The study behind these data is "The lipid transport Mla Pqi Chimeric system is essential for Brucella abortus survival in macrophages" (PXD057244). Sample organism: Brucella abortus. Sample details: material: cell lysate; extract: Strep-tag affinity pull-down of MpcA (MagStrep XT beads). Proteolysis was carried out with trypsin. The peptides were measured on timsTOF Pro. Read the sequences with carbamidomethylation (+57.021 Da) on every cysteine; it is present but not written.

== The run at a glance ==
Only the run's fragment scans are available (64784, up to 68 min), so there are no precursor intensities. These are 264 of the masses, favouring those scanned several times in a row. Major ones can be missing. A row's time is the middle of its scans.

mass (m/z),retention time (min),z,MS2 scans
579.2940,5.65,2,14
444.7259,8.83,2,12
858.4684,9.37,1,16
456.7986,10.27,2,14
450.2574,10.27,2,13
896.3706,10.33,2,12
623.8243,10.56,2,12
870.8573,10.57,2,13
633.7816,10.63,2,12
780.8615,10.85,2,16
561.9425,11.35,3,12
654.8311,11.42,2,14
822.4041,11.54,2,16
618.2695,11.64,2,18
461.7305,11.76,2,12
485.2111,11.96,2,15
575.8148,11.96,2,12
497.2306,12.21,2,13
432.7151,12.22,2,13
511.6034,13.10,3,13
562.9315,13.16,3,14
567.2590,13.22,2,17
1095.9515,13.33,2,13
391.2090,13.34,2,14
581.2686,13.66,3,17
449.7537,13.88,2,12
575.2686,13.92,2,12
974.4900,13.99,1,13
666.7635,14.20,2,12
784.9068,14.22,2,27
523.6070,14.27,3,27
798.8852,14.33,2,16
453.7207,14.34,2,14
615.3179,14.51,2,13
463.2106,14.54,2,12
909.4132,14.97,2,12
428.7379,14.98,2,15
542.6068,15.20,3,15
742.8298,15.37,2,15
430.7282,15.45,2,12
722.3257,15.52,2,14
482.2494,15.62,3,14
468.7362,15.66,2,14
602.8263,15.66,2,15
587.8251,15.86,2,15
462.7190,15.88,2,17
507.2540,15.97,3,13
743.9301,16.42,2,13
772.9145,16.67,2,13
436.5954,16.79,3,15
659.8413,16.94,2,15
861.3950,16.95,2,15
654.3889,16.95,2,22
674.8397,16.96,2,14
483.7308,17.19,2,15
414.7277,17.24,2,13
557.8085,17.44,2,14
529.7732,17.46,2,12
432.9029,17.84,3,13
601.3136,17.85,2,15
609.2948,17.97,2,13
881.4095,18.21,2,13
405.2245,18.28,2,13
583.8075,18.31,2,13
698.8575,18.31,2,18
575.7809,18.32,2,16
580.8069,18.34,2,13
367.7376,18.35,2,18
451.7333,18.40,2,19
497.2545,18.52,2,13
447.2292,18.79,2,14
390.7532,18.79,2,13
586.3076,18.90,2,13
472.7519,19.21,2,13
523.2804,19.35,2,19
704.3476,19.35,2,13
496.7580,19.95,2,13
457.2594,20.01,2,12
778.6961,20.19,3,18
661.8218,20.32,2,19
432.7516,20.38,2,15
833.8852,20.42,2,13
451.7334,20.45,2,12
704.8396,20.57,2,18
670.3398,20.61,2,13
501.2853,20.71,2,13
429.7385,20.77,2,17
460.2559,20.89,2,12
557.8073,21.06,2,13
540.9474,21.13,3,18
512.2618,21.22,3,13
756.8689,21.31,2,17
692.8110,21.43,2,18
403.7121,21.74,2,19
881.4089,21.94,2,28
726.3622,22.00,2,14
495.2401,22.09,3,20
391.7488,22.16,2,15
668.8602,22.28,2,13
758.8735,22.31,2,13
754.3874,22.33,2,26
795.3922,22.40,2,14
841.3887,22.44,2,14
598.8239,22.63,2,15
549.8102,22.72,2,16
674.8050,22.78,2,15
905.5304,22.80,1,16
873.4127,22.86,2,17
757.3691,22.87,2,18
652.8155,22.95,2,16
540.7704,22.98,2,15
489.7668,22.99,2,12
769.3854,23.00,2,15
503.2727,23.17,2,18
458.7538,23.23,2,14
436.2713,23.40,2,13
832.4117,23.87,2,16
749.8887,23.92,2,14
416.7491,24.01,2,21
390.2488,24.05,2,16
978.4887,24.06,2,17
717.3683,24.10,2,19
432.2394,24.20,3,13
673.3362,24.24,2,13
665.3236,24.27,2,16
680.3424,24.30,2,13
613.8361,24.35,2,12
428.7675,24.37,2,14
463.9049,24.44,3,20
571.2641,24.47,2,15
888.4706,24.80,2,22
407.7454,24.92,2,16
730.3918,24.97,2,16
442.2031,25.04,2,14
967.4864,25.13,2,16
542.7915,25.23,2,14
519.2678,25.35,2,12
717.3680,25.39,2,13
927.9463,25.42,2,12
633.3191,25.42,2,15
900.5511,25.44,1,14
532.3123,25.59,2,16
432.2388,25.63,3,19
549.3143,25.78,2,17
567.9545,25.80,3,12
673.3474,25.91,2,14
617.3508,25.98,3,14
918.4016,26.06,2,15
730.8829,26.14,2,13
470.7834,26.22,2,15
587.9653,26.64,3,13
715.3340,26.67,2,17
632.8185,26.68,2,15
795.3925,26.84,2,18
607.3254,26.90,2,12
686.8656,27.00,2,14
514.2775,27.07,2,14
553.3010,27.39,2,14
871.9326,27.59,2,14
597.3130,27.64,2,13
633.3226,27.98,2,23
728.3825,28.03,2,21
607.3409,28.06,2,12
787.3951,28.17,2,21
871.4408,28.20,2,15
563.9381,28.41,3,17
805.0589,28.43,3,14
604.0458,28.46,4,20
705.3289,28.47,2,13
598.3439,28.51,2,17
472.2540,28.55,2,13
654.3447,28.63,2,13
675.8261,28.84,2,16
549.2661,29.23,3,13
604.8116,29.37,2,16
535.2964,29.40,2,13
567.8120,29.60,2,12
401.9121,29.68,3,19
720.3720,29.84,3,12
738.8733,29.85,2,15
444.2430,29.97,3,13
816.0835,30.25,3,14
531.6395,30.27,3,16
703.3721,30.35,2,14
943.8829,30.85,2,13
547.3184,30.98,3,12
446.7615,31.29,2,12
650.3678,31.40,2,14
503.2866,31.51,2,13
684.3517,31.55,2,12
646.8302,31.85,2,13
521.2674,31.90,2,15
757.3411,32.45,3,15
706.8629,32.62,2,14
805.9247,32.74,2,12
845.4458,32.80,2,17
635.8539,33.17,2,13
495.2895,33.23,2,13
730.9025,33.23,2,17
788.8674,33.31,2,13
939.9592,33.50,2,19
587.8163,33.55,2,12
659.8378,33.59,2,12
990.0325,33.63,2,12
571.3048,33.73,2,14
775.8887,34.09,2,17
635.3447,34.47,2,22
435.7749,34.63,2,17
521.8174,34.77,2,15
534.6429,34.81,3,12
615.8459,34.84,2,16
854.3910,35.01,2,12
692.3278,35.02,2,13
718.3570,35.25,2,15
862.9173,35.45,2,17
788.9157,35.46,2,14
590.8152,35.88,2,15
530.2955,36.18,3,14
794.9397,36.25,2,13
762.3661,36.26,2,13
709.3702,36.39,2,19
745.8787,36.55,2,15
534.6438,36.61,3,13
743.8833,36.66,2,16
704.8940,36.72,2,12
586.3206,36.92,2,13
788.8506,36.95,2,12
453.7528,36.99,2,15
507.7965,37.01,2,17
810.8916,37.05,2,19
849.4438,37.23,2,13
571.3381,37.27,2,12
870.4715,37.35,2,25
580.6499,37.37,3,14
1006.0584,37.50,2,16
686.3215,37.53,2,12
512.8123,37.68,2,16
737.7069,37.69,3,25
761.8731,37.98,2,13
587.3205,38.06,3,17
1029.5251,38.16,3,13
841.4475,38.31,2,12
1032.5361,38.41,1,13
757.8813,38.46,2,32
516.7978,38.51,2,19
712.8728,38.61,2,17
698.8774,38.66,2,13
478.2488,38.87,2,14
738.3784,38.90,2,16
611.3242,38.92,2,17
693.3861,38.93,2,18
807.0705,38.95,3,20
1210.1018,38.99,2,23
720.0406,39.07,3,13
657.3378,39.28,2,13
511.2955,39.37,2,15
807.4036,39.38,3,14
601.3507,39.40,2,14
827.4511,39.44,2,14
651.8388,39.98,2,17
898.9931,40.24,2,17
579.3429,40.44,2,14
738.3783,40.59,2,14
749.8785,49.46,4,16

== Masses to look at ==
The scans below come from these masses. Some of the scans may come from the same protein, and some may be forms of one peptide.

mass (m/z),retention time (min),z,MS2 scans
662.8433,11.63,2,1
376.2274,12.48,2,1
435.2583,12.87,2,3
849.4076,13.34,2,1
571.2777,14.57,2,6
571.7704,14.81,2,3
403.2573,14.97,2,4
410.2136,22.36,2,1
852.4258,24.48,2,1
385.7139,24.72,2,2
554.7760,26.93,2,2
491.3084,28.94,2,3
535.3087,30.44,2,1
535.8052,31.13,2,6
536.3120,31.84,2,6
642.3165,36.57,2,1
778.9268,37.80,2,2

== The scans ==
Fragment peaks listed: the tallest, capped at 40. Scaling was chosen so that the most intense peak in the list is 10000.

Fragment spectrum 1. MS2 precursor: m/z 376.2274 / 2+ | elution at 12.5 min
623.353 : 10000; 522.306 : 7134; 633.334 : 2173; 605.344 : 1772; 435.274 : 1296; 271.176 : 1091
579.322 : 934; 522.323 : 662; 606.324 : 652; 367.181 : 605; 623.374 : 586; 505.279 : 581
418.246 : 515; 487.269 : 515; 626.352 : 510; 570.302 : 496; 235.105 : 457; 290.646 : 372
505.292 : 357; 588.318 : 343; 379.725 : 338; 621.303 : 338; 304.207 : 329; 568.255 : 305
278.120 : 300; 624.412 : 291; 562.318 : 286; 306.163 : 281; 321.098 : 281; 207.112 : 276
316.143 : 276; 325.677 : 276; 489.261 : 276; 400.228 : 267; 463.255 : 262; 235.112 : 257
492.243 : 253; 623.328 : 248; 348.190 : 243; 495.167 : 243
Rank 1: unknown

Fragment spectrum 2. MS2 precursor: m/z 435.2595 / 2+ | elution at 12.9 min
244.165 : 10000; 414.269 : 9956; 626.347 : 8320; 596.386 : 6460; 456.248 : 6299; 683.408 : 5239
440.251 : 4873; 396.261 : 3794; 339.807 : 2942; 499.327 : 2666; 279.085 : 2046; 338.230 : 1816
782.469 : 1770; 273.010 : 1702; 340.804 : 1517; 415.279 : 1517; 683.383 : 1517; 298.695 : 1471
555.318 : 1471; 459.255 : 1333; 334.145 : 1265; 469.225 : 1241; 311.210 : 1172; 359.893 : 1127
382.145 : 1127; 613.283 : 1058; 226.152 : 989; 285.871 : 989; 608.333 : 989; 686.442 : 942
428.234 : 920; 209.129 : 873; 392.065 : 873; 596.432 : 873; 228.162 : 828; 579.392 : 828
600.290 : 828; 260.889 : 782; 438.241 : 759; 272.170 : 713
Rank 1: QIELAAPK (prob. 85%)
Source protein: Type-4 uracil-DNA glycosylase (BruAb1_0639, Q57EC0)
Annotated peaks:
y2: 244.165
y5: 499.327
b5: 555.318
b6-H2O: 608.333
b6: 626.347

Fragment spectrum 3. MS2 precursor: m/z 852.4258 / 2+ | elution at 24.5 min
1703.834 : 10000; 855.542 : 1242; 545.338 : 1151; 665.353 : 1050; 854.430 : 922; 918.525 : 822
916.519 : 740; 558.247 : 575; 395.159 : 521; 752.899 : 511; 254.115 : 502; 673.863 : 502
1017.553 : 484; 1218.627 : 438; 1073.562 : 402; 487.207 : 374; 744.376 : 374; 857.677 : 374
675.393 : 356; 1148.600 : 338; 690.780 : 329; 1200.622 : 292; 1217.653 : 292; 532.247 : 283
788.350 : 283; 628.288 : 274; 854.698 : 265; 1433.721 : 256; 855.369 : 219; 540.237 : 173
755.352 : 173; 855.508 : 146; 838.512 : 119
Rank 1: EAASQAETLEELREK (prob. 90%)
Source protein: Type-4 uracil-DNA glycosylase (BruAb1_0639, Q57EC0)
Annotated peaks:
b3-H2O: 254.115
b5: 487.207
b6-H2O: 540.237
y4: 545.338
b6: 558.247
b8: 788.350
y7: 916.519
y8: 1017.553
y10-NH3: 1200.622
y10: 1217.653
parent: 1703.834

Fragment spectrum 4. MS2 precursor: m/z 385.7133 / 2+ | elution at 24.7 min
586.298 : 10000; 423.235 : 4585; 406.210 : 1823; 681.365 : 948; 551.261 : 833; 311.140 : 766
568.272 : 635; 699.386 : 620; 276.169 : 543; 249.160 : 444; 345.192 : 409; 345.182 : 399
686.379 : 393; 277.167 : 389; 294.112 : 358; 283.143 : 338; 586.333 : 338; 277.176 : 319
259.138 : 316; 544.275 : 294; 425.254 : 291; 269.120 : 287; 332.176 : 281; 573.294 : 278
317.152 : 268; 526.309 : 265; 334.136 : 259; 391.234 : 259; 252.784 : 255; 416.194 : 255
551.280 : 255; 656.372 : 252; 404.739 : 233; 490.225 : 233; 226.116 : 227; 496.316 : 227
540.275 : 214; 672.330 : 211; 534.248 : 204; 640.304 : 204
Rank 1: ALSHAGSK (prob. 70%)
Source protein: DNA polymerase III, delta prime subunit domain protein (BruAb1_0999, Q57DD5), if the peptide is right
Annotated peaks:
y4-NH3: 345.182
y6: 586.298
y7-H2O: 681.365
y7: 699.386

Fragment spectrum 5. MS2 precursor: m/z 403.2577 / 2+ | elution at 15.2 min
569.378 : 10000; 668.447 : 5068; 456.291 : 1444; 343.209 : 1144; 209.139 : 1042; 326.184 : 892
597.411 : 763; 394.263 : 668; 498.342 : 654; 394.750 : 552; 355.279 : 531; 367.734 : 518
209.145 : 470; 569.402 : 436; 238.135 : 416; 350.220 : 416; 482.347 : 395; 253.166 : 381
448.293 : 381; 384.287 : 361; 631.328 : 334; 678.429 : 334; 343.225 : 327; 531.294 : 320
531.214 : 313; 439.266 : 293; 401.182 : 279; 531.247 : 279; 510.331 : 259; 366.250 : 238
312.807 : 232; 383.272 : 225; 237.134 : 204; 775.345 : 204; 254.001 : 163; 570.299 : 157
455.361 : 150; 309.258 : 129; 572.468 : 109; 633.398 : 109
Rank 1: HVLIRPA (prob. 99%)
Source protein: Tyrosine--tRNA ligase (tyrS, Q57DI5)
Annotated peaks:
a2: 209.139
b2: 237.134
y3-NH3: 326.184
y3: 343.209
b3: 350.220
y4-NH3: 439.266
y4: 456.291
int. VLIR: 482.347
y5: 569.378
y6: 668.447

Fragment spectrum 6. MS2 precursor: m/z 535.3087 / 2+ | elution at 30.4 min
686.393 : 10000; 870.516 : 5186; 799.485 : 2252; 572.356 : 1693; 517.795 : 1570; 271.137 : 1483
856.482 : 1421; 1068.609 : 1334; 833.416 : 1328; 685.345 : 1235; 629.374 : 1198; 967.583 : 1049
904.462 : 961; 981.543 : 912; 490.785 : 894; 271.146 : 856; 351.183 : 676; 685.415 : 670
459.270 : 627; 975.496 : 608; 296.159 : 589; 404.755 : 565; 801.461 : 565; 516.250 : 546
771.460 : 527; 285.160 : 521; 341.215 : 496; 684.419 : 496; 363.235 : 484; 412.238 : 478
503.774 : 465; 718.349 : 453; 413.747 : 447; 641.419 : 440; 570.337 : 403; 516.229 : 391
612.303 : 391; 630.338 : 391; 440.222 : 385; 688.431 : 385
Rank 1: AQALGGILNGR (prob. 99%)
Source protein: DNA polymerase III, delta prime subunit domain protein (BruAb1_0999, Q57DD5)
Annotated peaks:
b3: 271.137
y4: 459.270
y5: 572.356
y6: 629.374
y7: 686.393
y8: 799.485
y9: 870.516
y10-NH3: 981.543

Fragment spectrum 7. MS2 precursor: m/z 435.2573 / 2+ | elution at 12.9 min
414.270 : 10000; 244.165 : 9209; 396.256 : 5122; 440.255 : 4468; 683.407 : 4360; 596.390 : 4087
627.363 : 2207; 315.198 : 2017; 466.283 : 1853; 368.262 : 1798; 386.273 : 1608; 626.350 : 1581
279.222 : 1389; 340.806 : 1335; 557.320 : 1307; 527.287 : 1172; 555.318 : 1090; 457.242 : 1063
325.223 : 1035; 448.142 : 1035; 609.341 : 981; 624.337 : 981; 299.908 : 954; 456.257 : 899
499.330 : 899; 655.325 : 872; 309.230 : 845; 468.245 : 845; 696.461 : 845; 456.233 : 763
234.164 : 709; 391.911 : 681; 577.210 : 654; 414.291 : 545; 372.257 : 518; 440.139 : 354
Same precursor as scan 2 and at about the same time. The peaks in common include scan 2's b5, b6, y2 and y5.
Rank 1: QIELAAPK (prob. 90%)
Source protein: Type-4 uracil-DNA glycosylase (BruAb1_0639, Q57EC0)
Annotated peaks:
y2: 244.165
y3: 315.198
y5: 499.330
b5: 555.318
b6: 626.350

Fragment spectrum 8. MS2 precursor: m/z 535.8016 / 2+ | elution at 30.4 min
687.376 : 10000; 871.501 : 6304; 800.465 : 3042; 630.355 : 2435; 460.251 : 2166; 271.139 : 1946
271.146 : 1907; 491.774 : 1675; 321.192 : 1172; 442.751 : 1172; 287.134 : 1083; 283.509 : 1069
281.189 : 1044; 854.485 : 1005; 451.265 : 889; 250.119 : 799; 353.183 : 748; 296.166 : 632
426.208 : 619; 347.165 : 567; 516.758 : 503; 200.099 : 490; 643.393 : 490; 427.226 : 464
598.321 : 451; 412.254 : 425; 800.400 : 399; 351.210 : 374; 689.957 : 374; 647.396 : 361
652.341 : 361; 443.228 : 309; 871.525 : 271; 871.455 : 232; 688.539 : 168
Compared with scan 6, this peptide measures about 0.99 Da heavier. Shared peaks include that scan's b3. Moved by the same mass: that scan's y4 to 460.251, y6 to 630.355, y7 to 687.376, y8 to 800.465, y9 to 871.501.
Rank 1: AQALGGILN(+0.98)GR (prob. 90%)
Source protein: DNA polymerase III, delta prime subunit domain protein (BruAb1_0999, Q57DD5)
Annotated peaks:
b3: 271.139
y3: 347.165
y4-NH3: 443.228
y4: 460.251
y10-NH3++: 491.774
y6: 630.355
y7: 687.376
y8: 800.465
y9-NH3: 854.485
y9: 871.501

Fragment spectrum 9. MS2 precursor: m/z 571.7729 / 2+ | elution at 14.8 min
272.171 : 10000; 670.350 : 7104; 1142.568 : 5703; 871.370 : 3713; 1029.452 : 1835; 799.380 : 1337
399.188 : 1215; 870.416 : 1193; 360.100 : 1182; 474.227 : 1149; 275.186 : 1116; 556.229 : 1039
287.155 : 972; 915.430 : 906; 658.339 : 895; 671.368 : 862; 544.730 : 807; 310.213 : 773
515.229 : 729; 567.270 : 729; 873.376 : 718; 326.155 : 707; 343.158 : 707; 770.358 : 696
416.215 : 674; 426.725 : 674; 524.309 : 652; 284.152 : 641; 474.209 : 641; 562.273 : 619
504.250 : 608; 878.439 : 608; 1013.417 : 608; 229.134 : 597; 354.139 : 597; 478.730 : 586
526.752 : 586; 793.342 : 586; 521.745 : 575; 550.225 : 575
Rank 1: IN(+0.98)DEPVSDPR (prob. 95%)
Source protein: Tyrosine--tRNA ligase (tyrS, Q57DI5)
Annotated peaks:
y2: 272.171
y5++: 287.155
int. PVSD: 399.188
y4: 474.227
y9++: 515.229
y6: 670.350
y7: 799.380
b8: 871.370
y9: 1029.452

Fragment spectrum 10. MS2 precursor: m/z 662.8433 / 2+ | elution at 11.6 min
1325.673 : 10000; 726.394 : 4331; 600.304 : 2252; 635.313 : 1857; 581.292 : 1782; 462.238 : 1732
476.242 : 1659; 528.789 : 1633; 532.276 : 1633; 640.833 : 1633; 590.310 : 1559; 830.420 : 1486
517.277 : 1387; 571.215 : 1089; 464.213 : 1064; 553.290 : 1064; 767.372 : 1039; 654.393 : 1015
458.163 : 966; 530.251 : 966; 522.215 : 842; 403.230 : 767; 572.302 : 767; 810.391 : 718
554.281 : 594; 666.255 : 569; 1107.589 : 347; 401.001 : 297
Rank 1: FAAATHPAPAQSR (prob. 65%)
Source protein: Type-4 uracil-DNA glycosylase (BruAb1_0639, Q57EC0), if the peptide is right
Annotated peaks:
b5: 462.238
b11++: 532.276
b6-H2O: 581.292
y7: 726.394
b8: 767.372

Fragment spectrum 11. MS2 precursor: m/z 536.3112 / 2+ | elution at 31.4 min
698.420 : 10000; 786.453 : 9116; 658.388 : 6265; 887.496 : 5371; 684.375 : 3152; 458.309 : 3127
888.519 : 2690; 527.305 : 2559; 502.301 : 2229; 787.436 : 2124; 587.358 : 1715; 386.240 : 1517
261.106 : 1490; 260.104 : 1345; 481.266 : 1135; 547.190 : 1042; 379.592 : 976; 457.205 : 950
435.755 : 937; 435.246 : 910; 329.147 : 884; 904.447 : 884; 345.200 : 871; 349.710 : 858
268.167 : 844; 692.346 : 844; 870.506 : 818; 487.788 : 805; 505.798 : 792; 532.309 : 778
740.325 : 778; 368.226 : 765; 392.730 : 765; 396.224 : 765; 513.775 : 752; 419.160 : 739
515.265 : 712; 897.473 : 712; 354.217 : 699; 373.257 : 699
Rank 1: ALTGAAEGILR (prob. 99%)
Source protein: Type-4 uracil-DNA glycosylase (BruAb1_0639, Q57EC0)
Annotated peaks:
b3-H2O: 268.167
int. GAAE: 329.147
b5-H2O: 396.224
y9-H2O++: 435.246
y4: 458.309
parent-H2O++: 527.305
y5: 587.358
y6: 658.388
y8: 786.453
y9: 887.496

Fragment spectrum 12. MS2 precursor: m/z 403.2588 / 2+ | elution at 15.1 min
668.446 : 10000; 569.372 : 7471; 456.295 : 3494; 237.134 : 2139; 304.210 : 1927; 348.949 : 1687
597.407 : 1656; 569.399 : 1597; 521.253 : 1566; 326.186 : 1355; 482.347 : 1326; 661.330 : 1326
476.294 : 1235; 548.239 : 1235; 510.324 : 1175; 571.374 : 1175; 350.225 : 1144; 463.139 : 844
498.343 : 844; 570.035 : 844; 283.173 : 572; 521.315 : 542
The same precursor as scan 5 and at about the same time. The peaks in common include scan 5's b2, b3, y4, y5 and y6.
Rank 1: HVLIRPA (prob. 90%)
Source protein: Tyrosine--tRNA ligase (tyrS, Q57DI5)
Annotated peaks:
b2: 237.134
y3-NH3: 326.186
b3: 350.225
y4: 456.295
int. VLIR: 482.347
y5: 569.372
y6: 668.446

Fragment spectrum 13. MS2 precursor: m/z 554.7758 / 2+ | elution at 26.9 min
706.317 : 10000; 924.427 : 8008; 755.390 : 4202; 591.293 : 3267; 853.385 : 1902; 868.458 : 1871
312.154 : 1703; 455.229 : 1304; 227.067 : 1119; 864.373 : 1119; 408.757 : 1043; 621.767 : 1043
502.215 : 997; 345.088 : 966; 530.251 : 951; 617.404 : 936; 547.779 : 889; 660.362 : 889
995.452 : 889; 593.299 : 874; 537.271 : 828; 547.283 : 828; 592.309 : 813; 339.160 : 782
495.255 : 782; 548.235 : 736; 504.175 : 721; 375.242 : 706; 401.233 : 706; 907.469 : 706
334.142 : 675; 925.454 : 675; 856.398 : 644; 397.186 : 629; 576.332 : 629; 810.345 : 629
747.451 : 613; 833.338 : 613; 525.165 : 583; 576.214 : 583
Rank 1: LAAFDGCNLK (prob. 99%)
Source protein: Type-4 uracil-DNA glycosylase (BruAb1_0639, Q57EC0)
Annotated peaks:
int. AFD: 334.142
y5: 591.293
y6: 706.317
y7: 853.385
y8: 924.427
y9: 995.452

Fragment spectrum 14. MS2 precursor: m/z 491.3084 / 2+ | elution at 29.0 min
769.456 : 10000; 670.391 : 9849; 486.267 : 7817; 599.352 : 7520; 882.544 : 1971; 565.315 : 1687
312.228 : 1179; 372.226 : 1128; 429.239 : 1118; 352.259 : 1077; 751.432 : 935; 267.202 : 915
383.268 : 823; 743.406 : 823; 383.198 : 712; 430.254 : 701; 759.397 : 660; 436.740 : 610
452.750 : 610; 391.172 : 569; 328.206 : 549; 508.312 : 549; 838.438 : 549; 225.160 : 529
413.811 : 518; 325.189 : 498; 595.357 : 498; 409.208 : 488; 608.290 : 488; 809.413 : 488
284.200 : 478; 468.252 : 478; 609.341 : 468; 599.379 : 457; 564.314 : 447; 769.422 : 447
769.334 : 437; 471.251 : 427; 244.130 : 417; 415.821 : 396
Rank 1: VLVALGGPAGK (prob. 99%)
Source protein: Type-4 uracil-DNA glycosylase (BruAb1_0639, Q57EC0)
Annotated peaks:
b3: 312.228
int. LGGP: 325.189
y4: 372.226
b4: 383.268
y6: 486.267
y7: 599.352
y8: 670.391
y9: 769.456
y10: 882.544

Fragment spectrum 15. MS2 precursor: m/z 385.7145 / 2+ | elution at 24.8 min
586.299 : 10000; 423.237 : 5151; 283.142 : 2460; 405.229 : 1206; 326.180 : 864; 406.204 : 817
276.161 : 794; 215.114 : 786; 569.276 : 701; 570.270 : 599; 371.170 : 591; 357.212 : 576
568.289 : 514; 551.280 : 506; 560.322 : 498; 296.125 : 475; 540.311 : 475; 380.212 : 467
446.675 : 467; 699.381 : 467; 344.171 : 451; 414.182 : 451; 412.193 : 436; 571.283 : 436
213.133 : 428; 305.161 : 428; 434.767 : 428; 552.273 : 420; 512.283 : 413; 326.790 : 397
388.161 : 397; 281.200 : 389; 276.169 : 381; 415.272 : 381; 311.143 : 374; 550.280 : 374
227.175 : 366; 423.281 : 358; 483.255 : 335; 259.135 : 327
Rank 1: ALSHAGSK (prob. 65%)
Source protein: DNA polymerase III, delta prime subunit domain protein (BruAb1_0999, Q57DD5), if the peptide is right
Annotated peaks:
y6-H2O: 568.289
y6-NH3: 569.276
y6: 586.299
y7: 699.381

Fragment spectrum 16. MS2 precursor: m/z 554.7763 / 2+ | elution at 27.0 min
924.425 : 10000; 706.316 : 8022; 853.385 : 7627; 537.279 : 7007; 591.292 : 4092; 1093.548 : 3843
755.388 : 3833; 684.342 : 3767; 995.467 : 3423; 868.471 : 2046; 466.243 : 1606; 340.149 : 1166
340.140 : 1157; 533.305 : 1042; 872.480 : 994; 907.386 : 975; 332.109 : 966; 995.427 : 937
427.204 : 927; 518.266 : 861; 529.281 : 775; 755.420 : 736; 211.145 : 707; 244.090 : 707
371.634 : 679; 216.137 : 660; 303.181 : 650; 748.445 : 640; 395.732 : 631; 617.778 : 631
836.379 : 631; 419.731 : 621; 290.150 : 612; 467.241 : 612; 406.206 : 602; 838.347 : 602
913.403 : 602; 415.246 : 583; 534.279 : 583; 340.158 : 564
Same precursor as scan 13 and at about the same time. Recurring here: that scan's y5, y6, y7, y8 and y9.
Rank 1: LAAFDGCNLK (prob. 99%)
Source protein: Type-4 uracil-DNA glycosylase (BruAb1_0639, Q57EC0)
Annotated peaks:
int. AAF: 290.150
y7++: 427.204
b5: 518.266
y4: 534.279
y5: 591.292
y6: 706.316
y7: 853.385
y8-NH3: 907.386
y8: 924.425
y9: 995.467

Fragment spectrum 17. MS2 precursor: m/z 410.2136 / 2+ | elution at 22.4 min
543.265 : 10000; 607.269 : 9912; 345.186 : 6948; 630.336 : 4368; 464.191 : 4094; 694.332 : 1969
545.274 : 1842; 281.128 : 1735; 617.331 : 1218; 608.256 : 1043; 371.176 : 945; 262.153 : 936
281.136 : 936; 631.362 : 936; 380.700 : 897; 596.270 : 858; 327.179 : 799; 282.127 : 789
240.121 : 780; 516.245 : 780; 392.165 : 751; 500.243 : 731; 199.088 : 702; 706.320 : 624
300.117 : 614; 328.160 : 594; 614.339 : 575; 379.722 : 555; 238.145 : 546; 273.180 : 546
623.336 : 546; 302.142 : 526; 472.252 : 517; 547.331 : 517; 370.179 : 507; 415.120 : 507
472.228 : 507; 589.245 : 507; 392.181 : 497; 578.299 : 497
Rank 1: none found

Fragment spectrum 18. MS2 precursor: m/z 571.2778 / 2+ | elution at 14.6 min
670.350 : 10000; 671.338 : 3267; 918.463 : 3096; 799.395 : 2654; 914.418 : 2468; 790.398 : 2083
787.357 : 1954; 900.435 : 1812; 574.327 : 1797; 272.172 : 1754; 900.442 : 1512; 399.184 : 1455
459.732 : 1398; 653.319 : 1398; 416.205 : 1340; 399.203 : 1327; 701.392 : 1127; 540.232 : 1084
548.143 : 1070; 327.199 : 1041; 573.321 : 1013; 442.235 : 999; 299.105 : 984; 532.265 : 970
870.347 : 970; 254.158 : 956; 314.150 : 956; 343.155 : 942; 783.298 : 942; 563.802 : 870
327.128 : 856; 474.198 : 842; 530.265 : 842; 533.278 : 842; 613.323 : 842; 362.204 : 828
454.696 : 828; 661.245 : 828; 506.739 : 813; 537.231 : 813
Compared with scan 9, this peptide measures about 0.99 Da lighter. Shared peaks include scan 9's y2, y6 and y7.
Rank 1: INDEPVSDPR (prob. 90%)
Source protein: Tyrosine--tRNA ligase (tyrS, Q57DI5)
Annotated peaks:
y2: 272.172
b3: 343.155
int. PVSD: 399.184
y6-NH3: 653.319
y6: 670.350
y7: 799.395
y8: 914.418

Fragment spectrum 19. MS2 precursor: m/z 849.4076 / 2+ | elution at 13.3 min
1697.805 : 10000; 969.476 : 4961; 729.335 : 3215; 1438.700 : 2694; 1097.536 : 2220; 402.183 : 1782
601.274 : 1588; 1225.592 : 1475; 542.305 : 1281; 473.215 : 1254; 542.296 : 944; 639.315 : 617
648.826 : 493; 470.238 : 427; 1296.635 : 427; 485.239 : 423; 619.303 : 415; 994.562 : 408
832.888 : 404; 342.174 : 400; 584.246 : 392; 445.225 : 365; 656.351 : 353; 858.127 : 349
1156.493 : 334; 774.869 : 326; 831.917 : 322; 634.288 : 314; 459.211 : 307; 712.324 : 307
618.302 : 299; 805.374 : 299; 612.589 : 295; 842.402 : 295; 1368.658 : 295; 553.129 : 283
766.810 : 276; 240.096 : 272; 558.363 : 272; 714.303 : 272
Rank 1: MQAAAQQPESNPAQAR (prob. 90%)
Source protein: Type-4 uracil-DNA glycosylase (BruAb1_0639, Q57EC0)
Annotated peaks:
int. QAAA: 342.174
b4: 402.183
a5: 445.225
b5: 473.215
y9++: 485.239
y5: 542.305
b6-NH3: 584.246
b6: 601.274
y6-NH3: 639.315
y12++: 648.826
y6: 656.351
b7: 729.335
y15-H2O++: 774.869
y9: 969.476
y10: 1097.536
b11: 1156.493
y11: 1225.592
y12: 1296.635
y14: 1438.700
parent: 1697.805

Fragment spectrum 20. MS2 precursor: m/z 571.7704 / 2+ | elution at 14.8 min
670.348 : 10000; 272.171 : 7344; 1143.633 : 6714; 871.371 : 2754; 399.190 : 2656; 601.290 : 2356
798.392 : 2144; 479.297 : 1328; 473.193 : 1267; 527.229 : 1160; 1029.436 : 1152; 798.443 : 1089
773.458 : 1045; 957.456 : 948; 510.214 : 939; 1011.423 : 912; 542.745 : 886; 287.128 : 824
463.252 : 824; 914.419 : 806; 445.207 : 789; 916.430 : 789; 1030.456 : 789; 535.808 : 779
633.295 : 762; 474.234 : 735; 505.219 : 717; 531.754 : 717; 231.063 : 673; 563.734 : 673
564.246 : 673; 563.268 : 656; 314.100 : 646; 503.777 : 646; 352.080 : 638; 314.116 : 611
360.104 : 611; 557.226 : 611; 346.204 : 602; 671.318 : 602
Same precursor as scan 9 and at about the same time. The peaks in common include that scan's b8, y2, y4, y6 and y9.
Rank 1: IN(+0.98)DEPVSDPR (prob. 99%)
Source protein: Tyrosine--tRNA ligase (tyrS, Q57DI5)
Annotated peaks:
int. N(+0.98)D: 231.063
y2: 272.171
int. N(+0.98)DE: 360.104
int. PVSD: 399.190
b4: 473.193
y4: 474.234
y6: 670.348
b8: 871.371
y8: 914.419
y9-H2O: 1011.423
y9: 1029.436

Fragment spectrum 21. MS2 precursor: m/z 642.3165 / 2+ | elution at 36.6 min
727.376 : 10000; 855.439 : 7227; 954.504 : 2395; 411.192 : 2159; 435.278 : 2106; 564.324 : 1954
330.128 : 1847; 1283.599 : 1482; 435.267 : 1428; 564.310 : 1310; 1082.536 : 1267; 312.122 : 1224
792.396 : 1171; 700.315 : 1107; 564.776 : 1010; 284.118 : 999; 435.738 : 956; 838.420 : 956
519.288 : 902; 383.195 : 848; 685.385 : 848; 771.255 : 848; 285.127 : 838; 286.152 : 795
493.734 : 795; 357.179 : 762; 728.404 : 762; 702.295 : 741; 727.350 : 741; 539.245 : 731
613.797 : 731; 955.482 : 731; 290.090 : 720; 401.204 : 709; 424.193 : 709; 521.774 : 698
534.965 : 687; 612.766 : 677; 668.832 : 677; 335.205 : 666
Rank 1: EAEVQYELFR (prob. 99%)
Source protein: DNA polymerase III, delta prime subunit domain protein (BruAb1_0999, Q57DD5)
Annotated peaks:
b3-H2O: 312.122
b3: 330.128
b4-H2O: 411.192
y3: 435.267
b5-H2O: 539.245
y4: 564.310
y5: 727.376
y6-NH3: 838.420
y6: 855.439
y7: 954.504

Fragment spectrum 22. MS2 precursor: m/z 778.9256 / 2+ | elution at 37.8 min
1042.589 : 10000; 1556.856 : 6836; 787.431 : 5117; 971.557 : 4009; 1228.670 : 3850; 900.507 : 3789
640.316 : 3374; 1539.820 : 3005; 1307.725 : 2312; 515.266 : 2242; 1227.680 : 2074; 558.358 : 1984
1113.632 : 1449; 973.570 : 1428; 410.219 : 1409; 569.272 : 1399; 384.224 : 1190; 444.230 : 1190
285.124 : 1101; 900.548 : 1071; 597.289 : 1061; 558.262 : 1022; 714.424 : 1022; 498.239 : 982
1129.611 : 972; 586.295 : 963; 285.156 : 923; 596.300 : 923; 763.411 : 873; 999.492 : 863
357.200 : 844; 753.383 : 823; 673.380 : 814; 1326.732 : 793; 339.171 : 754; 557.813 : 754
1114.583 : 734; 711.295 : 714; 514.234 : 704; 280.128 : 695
Rank 1: MVVNAAALNDQGLIK (prob. 99%)
Source protein: Tyrosine--tRNA ligase (tyrS, Q57DI5)
Annotated peaks:
int. VNA: 285.156
int. VVNA: 384.224
b4: 444.230
b5-NH3: 498.239
b5: 515.266
y5: 558.358
b6-NH3: 569.272
b6: 586.295
b7-NH3: 640.316
y6: 673.380
b8-NH3: 753.383
y7: 787.431
y8: 900.507
y9: 971.557
b10: 999.492
y10: 1042.589
y11: 1113.632
y12: 1227.680
y13: 1326.732
parent: 1556.856

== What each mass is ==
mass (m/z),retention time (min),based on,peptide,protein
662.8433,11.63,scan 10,FAAATHPAPAQSR (uncertain),"Type-4 uracil-DNA glycosylase (Q57EC0), if the peptide is right"
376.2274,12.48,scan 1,not assigned,-
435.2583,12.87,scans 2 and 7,QIELAAPK,Type-4 uracil-DNA glycosylase (Q57EC0)
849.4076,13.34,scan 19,MQAAAQQPESNPAQAR,Type-4 uracil-DNA glycosylase (Q57EC0)
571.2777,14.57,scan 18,INDEPVSDPR,tyrS
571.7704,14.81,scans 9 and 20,IN(+0.98)DEPVSDPR,tyrS
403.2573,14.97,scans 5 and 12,HVLIRPA,tyrS
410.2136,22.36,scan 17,not assigned,-
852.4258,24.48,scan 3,EAASQAETLEELREK,Type-4 uracil-DNA glycosylase (Q57EC0)
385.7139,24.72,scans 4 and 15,ALSHAGSK (uncertain),"DNA polymerase III, delta prime subunit domain protein (Q57DD5), if the peptide is right"
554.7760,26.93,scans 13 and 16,LAAFDGCNLK,Type-4 uracil-DNA glycosylase (Q57EC0)
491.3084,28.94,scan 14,VLVALGGPAGK,Type-4 uracil-DNA glycosylase (Q57EC0)
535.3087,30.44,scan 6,AQALGGILNGR,"DNA polymerase III, delta prime subunit domain protein (Q57DD5)"
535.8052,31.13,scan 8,AQALGGILN(+0.98)GR,"DNA polymerase III, delta prime subunit domain protein (Q57DD5)"
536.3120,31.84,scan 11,ALTGAAEGILR,Type-4 uracil-DNA glycosylase (Q57EC0)
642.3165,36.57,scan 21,EAEVQYELFR,"DNA polymerase III, delta prime subunit domain protein (Q57DD5)"
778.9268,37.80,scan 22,MVVNAAALNDQGLIK,tyrS

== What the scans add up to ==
- Scans 2, 3, 7, 11, 13, 14, 16 and 19: 6 peptides of Type-4 uracil-DNA glycosylase (BruAb1_0639, Q57EC0). These scans cover residues 47-62, 96-120 and 208-237 of its 290 residues. Scan 10 may belong here too.
- Scans 5, 9, 12, 18, 20 and 22: 3 peptides of Tyrosine--tRNA ligase (tyrS, Q57DI5). These scans cover residues 379-403 and 411-417 of its 417 residues.
- Scans 6, 8 and 21: 2 peptides of DNA polymerase III, delta prime subunit domain protein (BruAb1_0999, Q57DD5). These scans cover residues 268-288 of its 360 residues. Scans 4 and 15 may belong here too.